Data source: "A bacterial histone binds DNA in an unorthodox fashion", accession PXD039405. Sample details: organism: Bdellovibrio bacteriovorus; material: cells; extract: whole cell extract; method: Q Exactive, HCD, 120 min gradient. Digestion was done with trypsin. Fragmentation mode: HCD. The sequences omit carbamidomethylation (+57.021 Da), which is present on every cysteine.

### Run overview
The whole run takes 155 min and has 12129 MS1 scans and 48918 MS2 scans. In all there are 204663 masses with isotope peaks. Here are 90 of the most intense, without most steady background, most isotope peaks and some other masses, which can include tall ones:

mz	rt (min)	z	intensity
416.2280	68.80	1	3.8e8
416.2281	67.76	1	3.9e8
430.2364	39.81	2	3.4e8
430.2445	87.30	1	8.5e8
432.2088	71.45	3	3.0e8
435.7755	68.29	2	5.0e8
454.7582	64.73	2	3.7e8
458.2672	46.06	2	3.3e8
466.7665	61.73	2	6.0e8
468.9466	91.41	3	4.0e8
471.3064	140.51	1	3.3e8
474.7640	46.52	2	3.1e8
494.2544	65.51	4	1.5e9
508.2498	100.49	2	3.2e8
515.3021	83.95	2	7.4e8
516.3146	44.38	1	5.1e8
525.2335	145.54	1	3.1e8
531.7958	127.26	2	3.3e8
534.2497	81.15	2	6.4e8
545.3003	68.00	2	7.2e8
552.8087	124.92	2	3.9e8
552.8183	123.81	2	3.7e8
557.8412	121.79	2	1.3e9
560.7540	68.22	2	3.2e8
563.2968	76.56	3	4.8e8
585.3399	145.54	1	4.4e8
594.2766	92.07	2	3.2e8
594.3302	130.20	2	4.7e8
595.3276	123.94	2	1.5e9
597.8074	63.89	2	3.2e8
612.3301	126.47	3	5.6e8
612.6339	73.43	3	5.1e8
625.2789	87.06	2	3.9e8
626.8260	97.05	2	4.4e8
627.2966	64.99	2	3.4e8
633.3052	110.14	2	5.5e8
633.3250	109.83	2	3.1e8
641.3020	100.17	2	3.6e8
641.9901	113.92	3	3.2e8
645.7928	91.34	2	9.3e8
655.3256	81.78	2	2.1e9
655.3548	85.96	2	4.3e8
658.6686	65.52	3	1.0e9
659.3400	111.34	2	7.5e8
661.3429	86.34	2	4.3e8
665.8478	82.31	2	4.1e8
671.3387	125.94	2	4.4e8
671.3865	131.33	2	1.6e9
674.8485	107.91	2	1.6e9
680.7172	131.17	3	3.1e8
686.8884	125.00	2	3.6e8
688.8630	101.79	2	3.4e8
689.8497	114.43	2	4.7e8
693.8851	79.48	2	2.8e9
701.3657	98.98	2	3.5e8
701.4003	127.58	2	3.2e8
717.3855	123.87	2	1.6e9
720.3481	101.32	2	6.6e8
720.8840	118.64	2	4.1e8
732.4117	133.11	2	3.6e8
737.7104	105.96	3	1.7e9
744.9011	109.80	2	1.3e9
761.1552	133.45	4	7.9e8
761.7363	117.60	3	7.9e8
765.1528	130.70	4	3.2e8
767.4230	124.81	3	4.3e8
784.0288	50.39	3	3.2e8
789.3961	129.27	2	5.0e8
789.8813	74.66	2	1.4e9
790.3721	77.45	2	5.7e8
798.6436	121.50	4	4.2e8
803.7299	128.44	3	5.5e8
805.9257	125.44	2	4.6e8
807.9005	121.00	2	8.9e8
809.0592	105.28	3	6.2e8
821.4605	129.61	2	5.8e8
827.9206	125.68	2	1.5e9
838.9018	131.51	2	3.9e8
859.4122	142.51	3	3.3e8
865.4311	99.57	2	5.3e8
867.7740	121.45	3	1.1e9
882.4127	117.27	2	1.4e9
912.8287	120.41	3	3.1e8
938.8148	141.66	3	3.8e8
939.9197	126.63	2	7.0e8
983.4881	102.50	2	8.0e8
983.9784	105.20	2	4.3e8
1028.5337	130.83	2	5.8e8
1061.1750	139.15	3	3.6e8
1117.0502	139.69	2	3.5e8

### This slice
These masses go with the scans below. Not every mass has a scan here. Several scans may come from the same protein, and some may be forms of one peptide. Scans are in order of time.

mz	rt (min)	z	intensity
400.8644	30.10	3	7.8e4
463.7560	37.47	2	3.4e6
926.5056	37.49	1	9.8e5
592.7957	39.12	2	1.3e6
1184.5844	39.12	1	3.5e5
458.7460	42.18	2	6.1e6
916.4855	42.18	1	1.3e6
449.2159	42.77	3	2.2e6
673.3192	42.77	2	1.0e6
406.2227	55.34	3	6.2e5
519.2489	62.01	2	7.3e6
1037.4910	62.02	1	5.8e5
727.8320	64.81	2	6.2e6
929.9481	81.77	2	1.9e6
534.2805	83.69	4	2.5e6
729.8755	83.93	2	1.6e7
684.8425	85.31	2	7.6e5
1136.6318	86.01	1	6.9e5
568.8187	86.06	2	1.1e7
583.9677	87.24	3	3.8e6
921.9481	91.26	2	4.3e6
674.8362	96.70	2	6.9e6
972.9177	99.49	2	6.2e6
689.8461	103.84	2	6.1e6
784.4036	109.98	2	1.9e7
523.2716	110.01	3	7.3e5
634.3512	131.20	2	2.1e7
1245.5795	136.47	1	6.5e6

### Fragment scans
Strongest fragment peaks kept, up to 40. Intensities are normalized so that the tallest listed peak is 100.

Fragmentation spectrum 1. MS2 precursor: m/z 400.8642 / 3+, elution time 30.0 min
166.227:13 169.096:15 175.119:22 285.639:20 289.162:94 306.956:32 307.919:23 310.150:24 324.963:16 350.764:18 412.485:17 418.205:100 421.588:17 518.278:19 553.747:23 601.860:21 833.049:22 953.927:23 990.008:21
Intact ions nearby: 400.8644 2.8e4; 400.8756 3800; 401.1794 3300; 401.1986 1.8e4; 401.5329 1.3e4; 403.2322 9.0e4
Putative peptide: ITHAM(ox)NVENR (90%)
Assignments: 418.205 = y3, 289.162 = y2, 310.150 = int(THA), 175.119 = y1, 285.639 = b5²⁺

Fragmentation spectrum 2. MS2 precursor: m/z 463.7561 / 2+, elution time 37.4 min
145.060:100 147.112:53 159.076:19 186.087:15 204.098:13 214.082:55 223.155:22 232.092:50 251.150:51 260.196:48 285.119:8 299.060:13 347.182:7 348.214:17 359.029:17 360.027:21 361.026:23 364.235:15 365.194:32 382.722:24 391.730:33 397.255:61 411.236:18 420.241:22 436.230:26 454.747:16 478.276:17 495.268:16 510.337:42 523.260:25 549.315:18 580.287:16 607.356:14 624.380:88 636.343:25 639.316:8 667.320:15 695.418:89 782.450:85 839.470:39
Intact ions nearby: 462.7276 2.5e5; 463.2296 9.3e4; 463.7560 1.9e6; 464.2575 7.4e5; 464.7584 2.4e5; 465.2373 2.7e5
Putative peptide: SGSANLHIK (99%)
Assignments: 145.060 = b2, 695.418 = y6, 624.380 = y5, 782.450 = y7, 397.255 = y3, 214.082 = b3-H2O, 147.112 = y1, 251.150 = int(LH), 232.092 = b3, 260.196 = y2, 510.337 = y4, 839.470 = y8, 391.730 = y7²⁺, 365.194 = int(NLH), 436.230 = int(ANLH), 382.722 = y7-H2O²⁺, 223.155 = int(LH-CO), 420.241 = y8²⁺, 159.076 = int(SA), 411.236 = y8-H2O²⁺, 478.276 = int(NLHI), 348.214 = y6²⁺, 454.747 = precursor-H2O²⁺, 364.235 = int(LHI), 186.087 = int(AN), 667.320 = b7, 607.356 = y5-NH3, 204.098 = a3, 285.119 = b4-H2O, 639.316 = a7

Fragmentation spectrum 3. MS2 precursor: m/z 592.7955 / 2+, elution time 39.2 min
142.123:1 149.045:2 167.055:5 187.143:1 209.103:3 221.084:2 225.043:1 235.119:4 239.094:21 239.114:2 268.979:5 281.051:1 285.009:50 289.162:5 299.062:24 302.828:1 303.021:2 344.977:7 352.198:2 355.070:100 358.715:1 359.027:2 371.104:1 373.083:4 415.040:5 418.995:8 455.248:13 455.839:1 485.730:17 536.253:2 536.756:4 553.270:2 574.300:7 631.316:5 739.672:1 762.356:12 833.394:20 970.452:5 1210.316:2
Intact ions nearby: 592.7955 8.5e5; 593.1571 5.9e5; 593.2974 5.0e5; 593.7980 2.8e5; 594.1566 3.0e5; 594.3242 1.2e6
Putative peptide: ITHAMNVENR (99%)
Assignments: 833.394 = y7, 485.730 = y8²⁺, 762.356 = y6, 289.162 = y2, 970.452 = y8, 631.316 = y5, 352.198 = b3, 536.253 = y9²⁺, 187.143 = a2

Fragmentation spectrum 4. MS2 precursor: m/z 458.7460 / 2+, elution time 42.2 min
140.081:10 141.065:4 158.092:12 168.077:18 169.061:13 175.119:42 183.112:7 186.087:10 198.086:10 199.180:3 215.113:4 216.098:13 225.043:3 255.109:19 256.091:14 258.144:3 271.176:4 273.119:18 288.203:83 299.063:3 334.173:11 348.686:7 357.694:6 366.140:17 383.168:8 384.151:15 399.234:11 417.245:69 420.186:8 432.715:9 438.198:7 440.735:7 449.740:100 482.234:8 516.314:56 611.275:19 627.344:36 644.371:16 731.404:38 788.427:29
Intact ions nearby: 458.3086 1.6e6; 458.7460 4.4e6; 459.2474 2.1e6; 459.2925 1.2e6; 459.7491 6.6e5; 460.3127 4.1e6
Putative peptide: QGSQVEIR (99%)
Assignments: 449.740 = precursor-H2O²⁺, 288.203 = y2, 417.245 = y3, 516.314 = y4, 175.119 = y1, 731.404 = y6, 627.344 = y5-NH3, 788.427 = y7, 255.109 = b3-H2O, 611.275 = b6-H2O, 168.077 = b2-H2O, 273.119 = b3, 644.371 = y5, 384.151 = b4-NH3, 256.091 = b3-NH3, 169.061 = b2-NH3, 216.098 = int(SQ), 158.092 = a2, 399.234 = y3-H2O, 198.086 = int(SQ-H2O), 186.087 = b2, 482.234 = b5-H2O, 383.168 = b4-H2O, 357.694 = y6-NH3²⁺, 271.176 = y2-NH3

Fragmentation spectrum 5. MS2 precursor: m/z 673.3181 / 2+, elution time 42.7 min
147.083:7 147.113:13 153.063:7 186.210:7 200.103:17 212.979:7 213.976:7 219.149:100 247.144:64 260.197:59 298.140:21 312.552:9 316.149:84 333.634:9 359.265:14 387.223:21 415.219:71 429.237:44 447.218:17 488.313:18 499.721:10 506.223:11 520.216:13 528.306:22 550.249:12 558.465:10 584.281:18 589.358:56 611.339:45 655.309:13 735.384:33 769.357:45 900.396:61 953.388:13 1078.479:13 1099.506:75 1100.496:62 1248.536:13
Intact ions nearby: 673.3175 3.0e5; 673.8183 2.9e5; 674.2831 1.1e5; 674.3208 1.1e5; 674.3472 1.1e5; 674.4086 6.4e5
Putative peptide: FVAQMNAHGGGEK (99%)
Assignments: 219.149 = a2, 316.149 = y3-NH3, 247.144 = b2, 900.396 = y9, 769.357 = y8, 584.281 = y6, 447.218 = y5, 200.103 = int(AQ), 147.113 = y1, 655.309 = y7, 550.249 = y11²⁺, 506.223 = y10-NH3²⁺

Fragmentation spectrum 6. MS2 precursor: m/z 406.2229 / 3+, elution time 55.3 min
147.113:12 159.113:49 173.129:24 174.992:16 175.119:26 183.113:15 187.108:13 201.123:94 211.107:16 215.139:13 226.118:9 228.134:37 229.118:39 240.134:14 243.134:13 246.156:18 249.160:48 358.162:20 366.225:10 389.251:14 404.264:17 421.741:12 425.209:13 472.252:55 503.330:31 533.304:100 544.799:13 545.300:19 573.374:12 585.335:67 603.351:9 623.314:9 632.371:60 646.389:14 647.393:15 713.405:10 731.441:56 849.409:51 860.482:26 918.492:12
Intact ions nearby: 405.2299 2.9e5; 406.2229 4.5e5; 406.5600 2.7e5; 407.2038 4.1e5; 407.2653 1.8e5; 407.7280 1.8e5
Putative peptide: GADLEVEVTRK (99%)
Assignments: 632.371 = y5, 731.441 = y6, 503.330 = y4, 860.482 = y7, 358.162 = int(DLE), 404.264 = y3, 544.799 = y9²⁺, 421.741 = y7-H2O²⁺, 147.113 = y1, 366.225 = y6²⁺

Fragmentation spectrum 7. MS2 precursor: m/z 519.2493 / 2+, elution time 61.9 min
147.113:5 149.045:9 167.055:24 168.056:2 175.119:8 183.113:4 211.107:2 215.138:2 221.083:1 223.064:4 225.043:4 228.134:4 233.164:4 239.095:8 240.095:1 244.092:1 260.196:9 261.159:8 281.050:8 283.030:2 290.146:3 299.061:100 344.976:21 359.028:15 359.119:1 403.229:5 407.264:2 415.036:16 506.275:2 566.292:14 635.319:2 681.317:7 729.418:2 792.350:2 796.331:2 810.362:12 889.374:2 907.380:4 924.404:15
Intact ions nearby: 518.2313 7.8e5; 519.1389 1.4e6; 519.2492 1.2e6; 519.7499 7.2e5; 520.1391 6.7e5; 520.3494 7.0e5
Putative peptide: INEDYIDR (99%)
Assignments: 924.404 = y7, 566.292 = y4, 810.362 = y6, 175.119 = y1, 681.317 = y5, 403.229 = y3, 228.134 = b2, 907.380 = y7-NH3, 290.146 = y2, 792.350 = y6-H2O, 211.107 = b2-NH3, 359.119 = int(NED)

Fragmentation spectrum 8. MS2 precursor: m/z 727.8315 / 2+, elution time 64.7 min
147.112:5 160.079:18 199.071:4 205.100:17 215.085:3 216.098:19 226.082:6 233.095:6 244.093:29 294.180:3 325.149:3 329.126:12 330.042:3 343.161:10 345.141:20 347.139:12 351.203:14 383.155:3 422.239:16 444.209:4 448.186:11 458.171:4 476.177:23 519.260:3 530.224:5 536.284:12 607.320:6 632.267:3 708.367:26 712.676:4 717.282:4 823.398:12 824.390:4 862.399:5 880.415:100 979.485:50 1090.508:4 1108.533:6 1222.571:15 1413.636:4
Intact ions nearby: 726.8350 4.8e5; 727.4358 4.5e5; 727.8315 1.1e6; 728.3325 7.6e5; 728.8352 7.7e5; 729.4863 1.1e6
Putative peptide: MTNEVGDTANAGFK (99%)
Assignments: 880.415 = y9, 979.485 = y10, 244.093 = int(NE), 708.367 = y7, 476.177 = b4, 345.141 = int(TNE), 216.098 = int(TN), 205.100 = a2, 422.239 = y4, 1222.571 = y12, 351.203 = y3, 823.398 = y8, 536.284 = y5, 347.139 = b3, 329.126 = b3-H2O, 448.186 = a4, 343.161 = int(NEV), 226.082 = int(NE-H2O), 607.320 = y6, 233.095 = b2, 1108.533 = y11, 147.112 = y1, 862.399 = y9-H2O, 1090.508 = y11-H2O, 458.171 = b4-H2O, 444.209 = int(TNEV), 632.267 = b6, 519.260 = y5-NH3, 294.180 = y2, 215.085 = b2-H2O, 325.149 = int(NEV-H2O)

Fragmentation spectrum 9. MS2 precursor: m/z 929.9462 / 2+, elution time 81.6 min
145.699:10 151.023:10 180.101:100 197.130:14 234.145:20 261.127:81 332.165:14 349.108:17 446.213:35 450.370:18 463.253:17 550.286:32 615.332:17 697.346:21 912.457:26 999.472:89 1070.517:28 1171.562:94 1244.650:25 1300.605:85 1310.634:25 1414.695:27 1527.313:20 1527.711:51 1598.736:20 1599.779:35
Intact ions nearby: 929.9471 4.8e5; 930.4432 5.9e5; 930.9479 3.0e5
Putative peptide: IM(ox)ANLETASTNFSQTSK (99%)
Assignments: 1171.562 = y11, 999.472 = y9, 1300.605 = y12, 261.127 = b2, 1527.711 = y14, 446.213 = b4, 550.286 = y5, 1070.517 = y10, 912.457 = y8, 697.346 = y6, 1598.736 = y15, 234.145 = y2, 463.253 = y4, 332.165 = b3, 197.130 = b2-CH4SO

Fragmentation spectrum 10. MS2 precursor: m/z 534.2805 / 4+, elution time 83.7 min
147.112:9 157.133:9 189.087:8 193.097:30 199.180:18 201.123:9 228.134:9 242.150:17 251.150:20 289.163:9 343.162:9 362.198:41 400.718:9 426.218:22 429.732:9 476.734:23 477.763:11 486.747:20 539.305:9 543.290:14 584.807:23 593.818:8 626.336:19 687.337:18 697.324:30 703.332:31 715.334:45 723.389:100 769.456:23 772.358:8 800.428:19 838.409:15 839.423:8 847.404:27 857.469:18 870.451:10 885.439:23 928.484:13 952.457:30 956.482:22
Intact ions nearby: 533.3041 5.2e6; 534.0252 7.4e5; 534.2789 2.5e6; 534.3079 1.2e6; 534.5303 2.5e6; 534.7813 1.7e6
Putative peptide: IDRGEGSLGALINDPSIHNR (99%)
Assignments: 723.389 = y6, 715.334 = b7, 362.198 = y6²⁺, 952.457 = y8, 697.324 = b7-H2O, 885.439 = b9, 476.734 = y8²⁺, 956.482 = b10, 426.218 = y3, 251.150 = int(IH), 626.336 = y5, 687.337 = a7, 242.150 = int(LGA), 838.409 = y7, 928.484 = a10, 289.163 = y2, 539.305 = y4, 201.123 = a2, 228.134 = int(IN), 343.162 = int(IND)

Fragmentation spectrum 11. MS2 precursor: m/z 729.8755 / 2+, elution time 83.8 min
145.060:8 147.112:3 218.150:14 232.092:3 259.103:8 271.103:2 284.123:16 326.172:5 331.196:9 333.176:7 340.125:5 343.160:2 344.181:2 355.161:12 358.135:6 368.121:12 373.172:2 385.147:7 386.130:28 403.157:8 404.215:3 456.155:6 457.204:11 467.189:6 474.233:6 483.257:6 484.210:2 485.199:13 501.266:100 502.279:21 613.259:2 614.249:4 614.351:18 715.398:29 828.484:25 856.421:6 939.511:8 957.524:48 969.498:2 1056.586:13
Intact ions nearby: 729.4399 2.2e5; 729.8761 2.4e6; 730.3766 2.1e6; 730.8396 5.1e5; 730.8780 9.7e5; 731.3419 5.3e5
Putative peptide: SGSGNVELTLPADAK (99%)
Assignments: 501.266 = y5, 957.524 = y9, 715.398 = y7, 386.130 = b5-NH3, 828.484 = y8, 614.351 = y6, 284.123 = int(PAD), 218.150 = y2, 1056.586 = y10, 485.199 = b6-NH3, 355.161 = int(PADA), 259.103 = int(SGN), 939.511 = y9-H2O, 403.157 = b5, 145.060 = b2, 333.176 = y3, 385.147 = b5-H2O, 483.257 = y5-H2O, 326.172 = int(ELT-H2O), 147.112 = y1, 404.215 = y4, 232.092 = b3, 343.160 = int(NVE), 484.210 = b6-H2O, 613.259 = b7-H2O, 271.103 = b4-H2O, 344.181 = int(ELT)

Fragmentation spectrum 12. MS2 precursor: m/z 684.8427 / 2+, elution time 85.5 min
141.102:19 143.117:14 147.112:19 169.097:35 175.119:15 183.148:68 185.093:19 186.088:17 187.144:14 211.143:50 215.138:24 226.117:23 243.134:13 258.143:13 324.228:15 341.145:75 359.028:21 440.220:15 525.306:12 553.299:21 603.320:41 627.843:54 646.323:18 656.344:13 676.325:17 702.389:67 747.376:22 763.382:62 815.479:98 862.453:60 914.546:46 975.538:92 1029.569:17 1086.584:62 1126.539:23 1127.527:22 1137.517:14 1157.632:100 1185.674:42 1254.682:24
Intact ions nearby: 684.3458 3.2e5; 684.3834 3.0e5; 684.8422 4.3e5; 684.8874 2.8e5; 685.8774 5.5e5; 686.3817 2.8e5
Putative peptide: unidentified

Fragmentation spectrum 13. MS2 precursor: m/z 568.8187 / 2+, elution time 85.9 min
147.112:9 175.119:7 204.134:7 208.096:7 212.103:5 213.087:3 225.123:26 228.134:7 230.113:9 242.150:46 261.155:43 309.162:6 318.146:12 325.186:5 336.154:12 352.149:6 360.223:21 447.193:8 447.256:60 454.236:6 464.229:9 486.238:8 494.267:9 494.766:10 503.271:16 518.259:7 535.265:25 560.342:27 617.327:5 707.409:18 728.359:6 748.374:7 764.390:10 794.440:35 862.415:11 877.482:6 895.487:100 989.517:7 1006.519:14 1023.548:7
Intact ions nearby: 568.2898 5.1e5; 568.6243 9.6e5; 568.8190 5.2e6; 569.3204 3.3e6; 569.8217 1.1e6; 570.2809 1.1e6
Putative peptide: IQTSFISVGGK (99%)
Assignments: 895.487 = y9, 447.256 = y5, 242.150 = b2, 261.155 = y3, 794.440 = y8, 560.342 = y6, 225.123 = b2-NH3, 360.223 = y4, 707.409 = y7, 503.271 = y10-H2O²⁺, 1006.519 = y10-NH3, 336.154 = int(TSF), 318.146 = int(TSF-H2O), 147.112 = y1, 230.113 = int(QT), 1023.548 = y10, 204.134 = y2, 877.482 = y9-H2O, 212.103 = int(QT-H2O), 325.186 = b3-H2O

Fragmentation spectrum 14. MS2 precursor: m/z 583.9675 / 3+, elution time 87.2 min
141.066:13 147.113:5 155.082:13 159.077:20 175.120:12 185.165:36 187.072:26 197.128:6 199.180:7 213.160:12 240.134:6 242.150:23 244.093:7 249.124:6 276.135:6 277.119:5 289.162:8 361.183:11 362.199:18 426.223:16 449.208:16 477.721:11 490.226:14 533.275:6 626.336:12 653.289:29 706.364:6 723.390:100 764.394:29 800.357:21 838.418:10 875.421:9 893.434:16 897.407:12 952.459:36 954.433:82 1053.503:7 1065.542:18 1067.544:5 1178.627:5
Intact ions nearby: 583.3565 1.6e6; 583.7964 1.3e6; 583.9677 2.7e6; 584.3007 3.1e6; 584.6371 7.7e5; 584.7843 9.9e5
Compared with scan 10, the neutral mass is about 384.21 Da lighter. Recurring here: scan 10's y2, y3, y5, y6, y6²⁺, y7 and y8.
Putative peptide: GEGSLGALINDPSIHNR (99%)
Assignments: 723.390 = y6, 952.459 = y8, 187.072 = b2, 242.150 = int(LGA), 159.077 = a2, 1065.542 = y9, 362.199 = y6²⁺, 426.223 = y3, 626.336 = y5, 175.120 = y1, 838.418 = y7, 289.162 = y2, 244.093 = b3, 533.275 = y9²⁺, 706.364 = y6-NH3, 1178.627 = y10
Likely also present: LVGPFYEGER (2+), giving 213.160 = b2, 361.183 = y3, 490.226 = y4, 653.289 = y5, 800.357 = y6, 897.407 = y7, 954.433 = y8, 1053.503 = y9

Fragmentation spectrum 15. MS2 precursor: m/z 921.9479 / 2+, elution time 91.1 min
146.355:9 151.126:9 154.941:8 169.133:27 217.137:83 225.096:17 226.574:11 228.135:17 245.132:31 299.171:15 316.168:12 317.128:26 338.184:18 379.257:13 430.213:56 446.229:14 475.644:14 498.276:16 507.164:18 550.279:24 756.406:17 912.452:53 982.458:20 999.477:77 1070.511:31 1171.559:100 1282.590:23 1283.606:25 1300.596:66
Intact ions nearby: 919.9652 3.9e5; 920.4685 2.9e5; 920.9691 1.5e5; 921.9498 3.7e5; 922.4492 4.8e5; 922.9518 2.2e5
Relative to scan 9, this peptide measures about 16.00 Da lighter. Recurring here: scan 9's y5, y8, y9, y10, y11 and y12. Moved by the same mass: scan 9's b2 to 245.132, b3 to 316.168, b4 to 430.213.
Putative peptide: IMANLETASTNFSQTSK (99%)
Assignments: 1171.559 = y11, 217.137 = a2, 999.477 = y9, 1300.596 = y12, 430.213 = b4, 912.452 = y8, 245.132 = b2, 1070.511 = y10, 317.128 = int(MAN), 550.279 = y5, 1282.590 = y12-H2O, 982.458 = y9-NH3, 228.135 = int(NL), 299.171 = int(ANL), 446.229 = y4-NH3, 316.168 = b3

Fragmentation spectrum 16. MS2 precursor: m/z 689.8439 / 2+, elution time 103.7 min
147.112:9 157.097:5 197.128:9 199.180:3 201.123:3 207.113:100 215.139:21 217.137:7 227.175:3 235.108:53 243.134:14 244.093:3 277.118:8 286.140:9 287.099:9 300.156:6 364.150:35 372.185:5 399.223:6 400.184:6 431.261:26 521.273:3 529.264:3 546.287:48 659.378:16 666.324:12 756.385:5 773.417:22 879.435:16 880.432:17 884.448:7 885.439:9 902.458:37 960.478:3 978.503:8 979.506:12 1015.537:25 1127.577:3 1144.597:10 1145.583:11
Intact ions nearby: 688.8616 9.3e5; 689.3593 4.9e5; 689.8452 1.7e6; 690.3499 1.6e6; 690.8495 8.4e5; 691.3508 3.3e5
Putative peptide: SFEIENLN(deam)GNIK (99%)
Assignments: 207.113 = a2, 235.108 = b2, 546.287 = y5, 902.458 = y8, 364.150 = b3, 431.261 = y4, 1015.537 = y9, 773.417 = y7, 215.139 = int(EI-CO), 659.378 = y6, 243.134 = int(EI), 1144.597 = y10, 286.140 = int(LN(deam)G), 885.439 = y8-NH3, 147.112 = y1, 287.099 = int(N(deam)GN), 277.118 = int(FE), 884.448 = y8-H2O, 400.184 = int(NLN(deam)G), 756.385 = y7-NH3, 244.093 = int(EN), 529.264 = y5-NH3

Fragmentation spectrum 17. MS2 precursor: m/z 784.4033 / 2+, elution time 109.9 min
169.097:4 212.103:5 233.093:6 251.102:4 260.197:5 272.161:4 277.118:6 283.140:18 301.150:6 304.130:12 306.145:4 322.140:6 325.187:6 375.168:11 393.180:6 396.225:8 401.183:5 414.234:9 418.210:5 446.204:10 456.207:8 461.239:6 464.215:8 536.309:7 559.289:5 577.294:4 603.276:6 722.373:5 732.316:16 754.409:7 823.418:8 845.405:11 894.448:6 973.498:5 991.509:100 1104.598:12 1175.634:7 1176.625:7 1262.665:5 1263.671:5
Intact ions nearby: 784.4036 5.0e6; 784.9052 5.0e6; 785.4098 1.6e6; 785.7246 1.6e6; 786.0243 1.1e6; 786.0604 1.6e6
Putative peptide: AAYSALPATGEFEIK (99%)
Assignments: 991.509 = y9, 1104.598 = y10, 304.130 = int(AYS-H2O), 375.168 = b4-H2O, 446.204 = b5-H2O, 464.215 = b5, 823.418 = y7, 456.207 = int(PATGE), 536.309 = y4, 1175.634 = y11, 322.140 = int(AYS), 277.118 = int(EF), 894.448 = y8, 603.276 = int(PATGEF), 233.093 = int(YS-H2O), 393.180 = b4, 1263.671 = y12 M+1, 1262.665 = y12, 973.498 = y9-H2O, 722.373 = y6, 260.197 = y2, 559.289 = b6-H2O, 306.145 = b3, 577.294 = b6, 251.102 = int(YS), 272.161 = int(SAL), 169.097 = int(PA)

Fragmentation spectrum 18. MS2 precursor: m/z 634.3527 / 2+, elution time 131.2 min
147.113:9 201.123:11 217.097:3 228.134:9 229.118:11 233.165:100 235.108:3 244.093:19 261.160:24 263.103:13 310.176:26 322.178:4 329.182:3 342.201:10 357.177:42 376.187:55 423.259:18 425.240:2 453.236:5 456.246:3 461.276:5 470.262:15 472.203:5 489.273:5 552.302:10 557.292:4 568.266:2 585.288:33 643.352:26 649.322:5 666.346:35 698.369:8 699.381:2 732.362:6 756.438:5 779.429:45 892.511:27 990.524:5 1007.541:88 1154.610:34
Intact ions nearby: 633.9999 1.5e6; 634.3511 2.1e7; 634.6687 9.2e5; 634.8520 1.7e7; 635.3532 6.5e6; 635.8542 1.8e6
Putative peptide: IFDIINELYK (99%)
Assignments: 233.165 = a2, 1007.541 = y8, 376.187 = b3, 779.429 = y6, 357.177 = int(INE), 666.346 = y5, 1154.610 = y9, 892.511 = y7, 310.176 = y2, 261.160 = b2, 244.093 = int(NE), 423.259 = y3, 470.262 = int(IINE), 263.103 = int(FD), 201.123 = int(DI-CO), 229.118 = int(DI), 552.302 = y4, 342.201 = int(DII), 228.134 = int(IN), 147.113 = y1, 489.273 = b4, 990.524 = y8-NH3, 461.276 = a4, 649.322 = y5-NH3, 456.246 = int(DIIN), 235.108 = int(FD-CO)

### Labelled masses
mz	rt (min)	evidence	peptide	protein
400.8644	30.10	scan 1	ITHAM(ox)NVENR	ABC transporter substrate binding protein (Q6MHX1)
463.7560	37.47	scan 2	SGSANLHIK	yvqG
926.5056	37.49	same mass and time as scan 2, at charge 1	SGSANLHIK	yvqG
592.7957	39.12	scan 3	ITHAMNVENR	ABC transporter substrate binding protein (Q6MHX1)
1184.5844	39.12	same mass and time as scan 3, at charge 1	ITHAMNVENR	ABC transporter substrate binding protein (Q6MHX1)
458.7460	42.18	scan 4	QGSQVEIR	ABC transporter substrate binding protein (Q6MHX1)
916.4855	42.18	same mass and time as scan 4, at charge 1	QGSQVEIR	ABC transporter substrate binding protein (Q6MHX1)
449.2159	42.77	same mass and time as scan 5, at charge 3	FVAQMNAHGGGEK	ABC transporter substrate binding protein (Q6MHX1)
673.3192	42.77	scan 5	FVAQMNAHGGGEK	ABC transporter substrate binding protein (Q6MHX1)
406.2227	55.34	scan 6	GADLEVEVTRK	yvqG
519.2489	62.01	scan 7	INEDYIDR	ABC transporter substrate binding protein (Q6MHX1)
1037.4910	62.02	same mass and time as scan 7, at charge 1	INEDYIDR	ABC transporter substrate binding protein (Q6MHX1)
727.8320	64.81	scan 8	MTNEVGDTANAGFK	yvqG
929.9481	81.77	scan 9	IM(ox)ANLETASTNFSQTSK	ABC transporter substrate binding protein (Q6MHX1)
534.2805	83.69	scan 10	IDRGEGSLGALINDPSIHNR	ABC transporter substrate binding protein (Q6MHX1)
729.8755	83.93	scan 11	SGSGNVELTLPADAK	yvqG
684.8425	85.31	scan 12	not assigned	-
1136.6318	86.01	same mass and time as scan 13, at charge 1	IQTSFISVGGK	yvqG
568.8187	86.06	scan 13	IQTSFISVGGK	yvqG
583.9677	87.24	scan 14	GEGSLGALINDPSIHNR	ABC transporter substrate binding protein (Q6MHX1)
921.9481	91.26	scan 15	IMANLETASTNFSQTSK	ABC transporter substrate binding protein (Q6MHX1)
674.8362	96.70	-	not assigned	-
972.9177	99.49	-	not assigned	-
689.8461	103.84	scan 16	SFEIENLN(deam)GNIK	yvqG
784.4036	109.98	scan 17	AAYSALPATGEFEIK	yvqG
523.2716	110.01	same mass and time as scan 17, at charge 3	AAYSALPATGEFEIK	yvqG
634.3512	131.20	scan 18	IFDIINELYK	ABC transporter substrate binding protein (Q6MHX1)
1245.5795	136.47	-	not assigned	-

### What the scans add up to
- Scans 1, 3, 4, 5, 7, 9, 10, 14, 15 and 18: 8 peptides of ABC transporter substrate binding protein (Bd3413, Q6MHX1). These scans cover residues 86-93, 96-103, 153-172, 176-192, 197-209 and 224-243 of its 271 residues.
- Scans 2, 6, 8, 11, 13, 16 and 17: 7 peptides of Putative membrane protein (yvqG, Q6MHB4). These scans cover residues 38-49, 79-89, 176-230 and 235-243 of its 246 residues.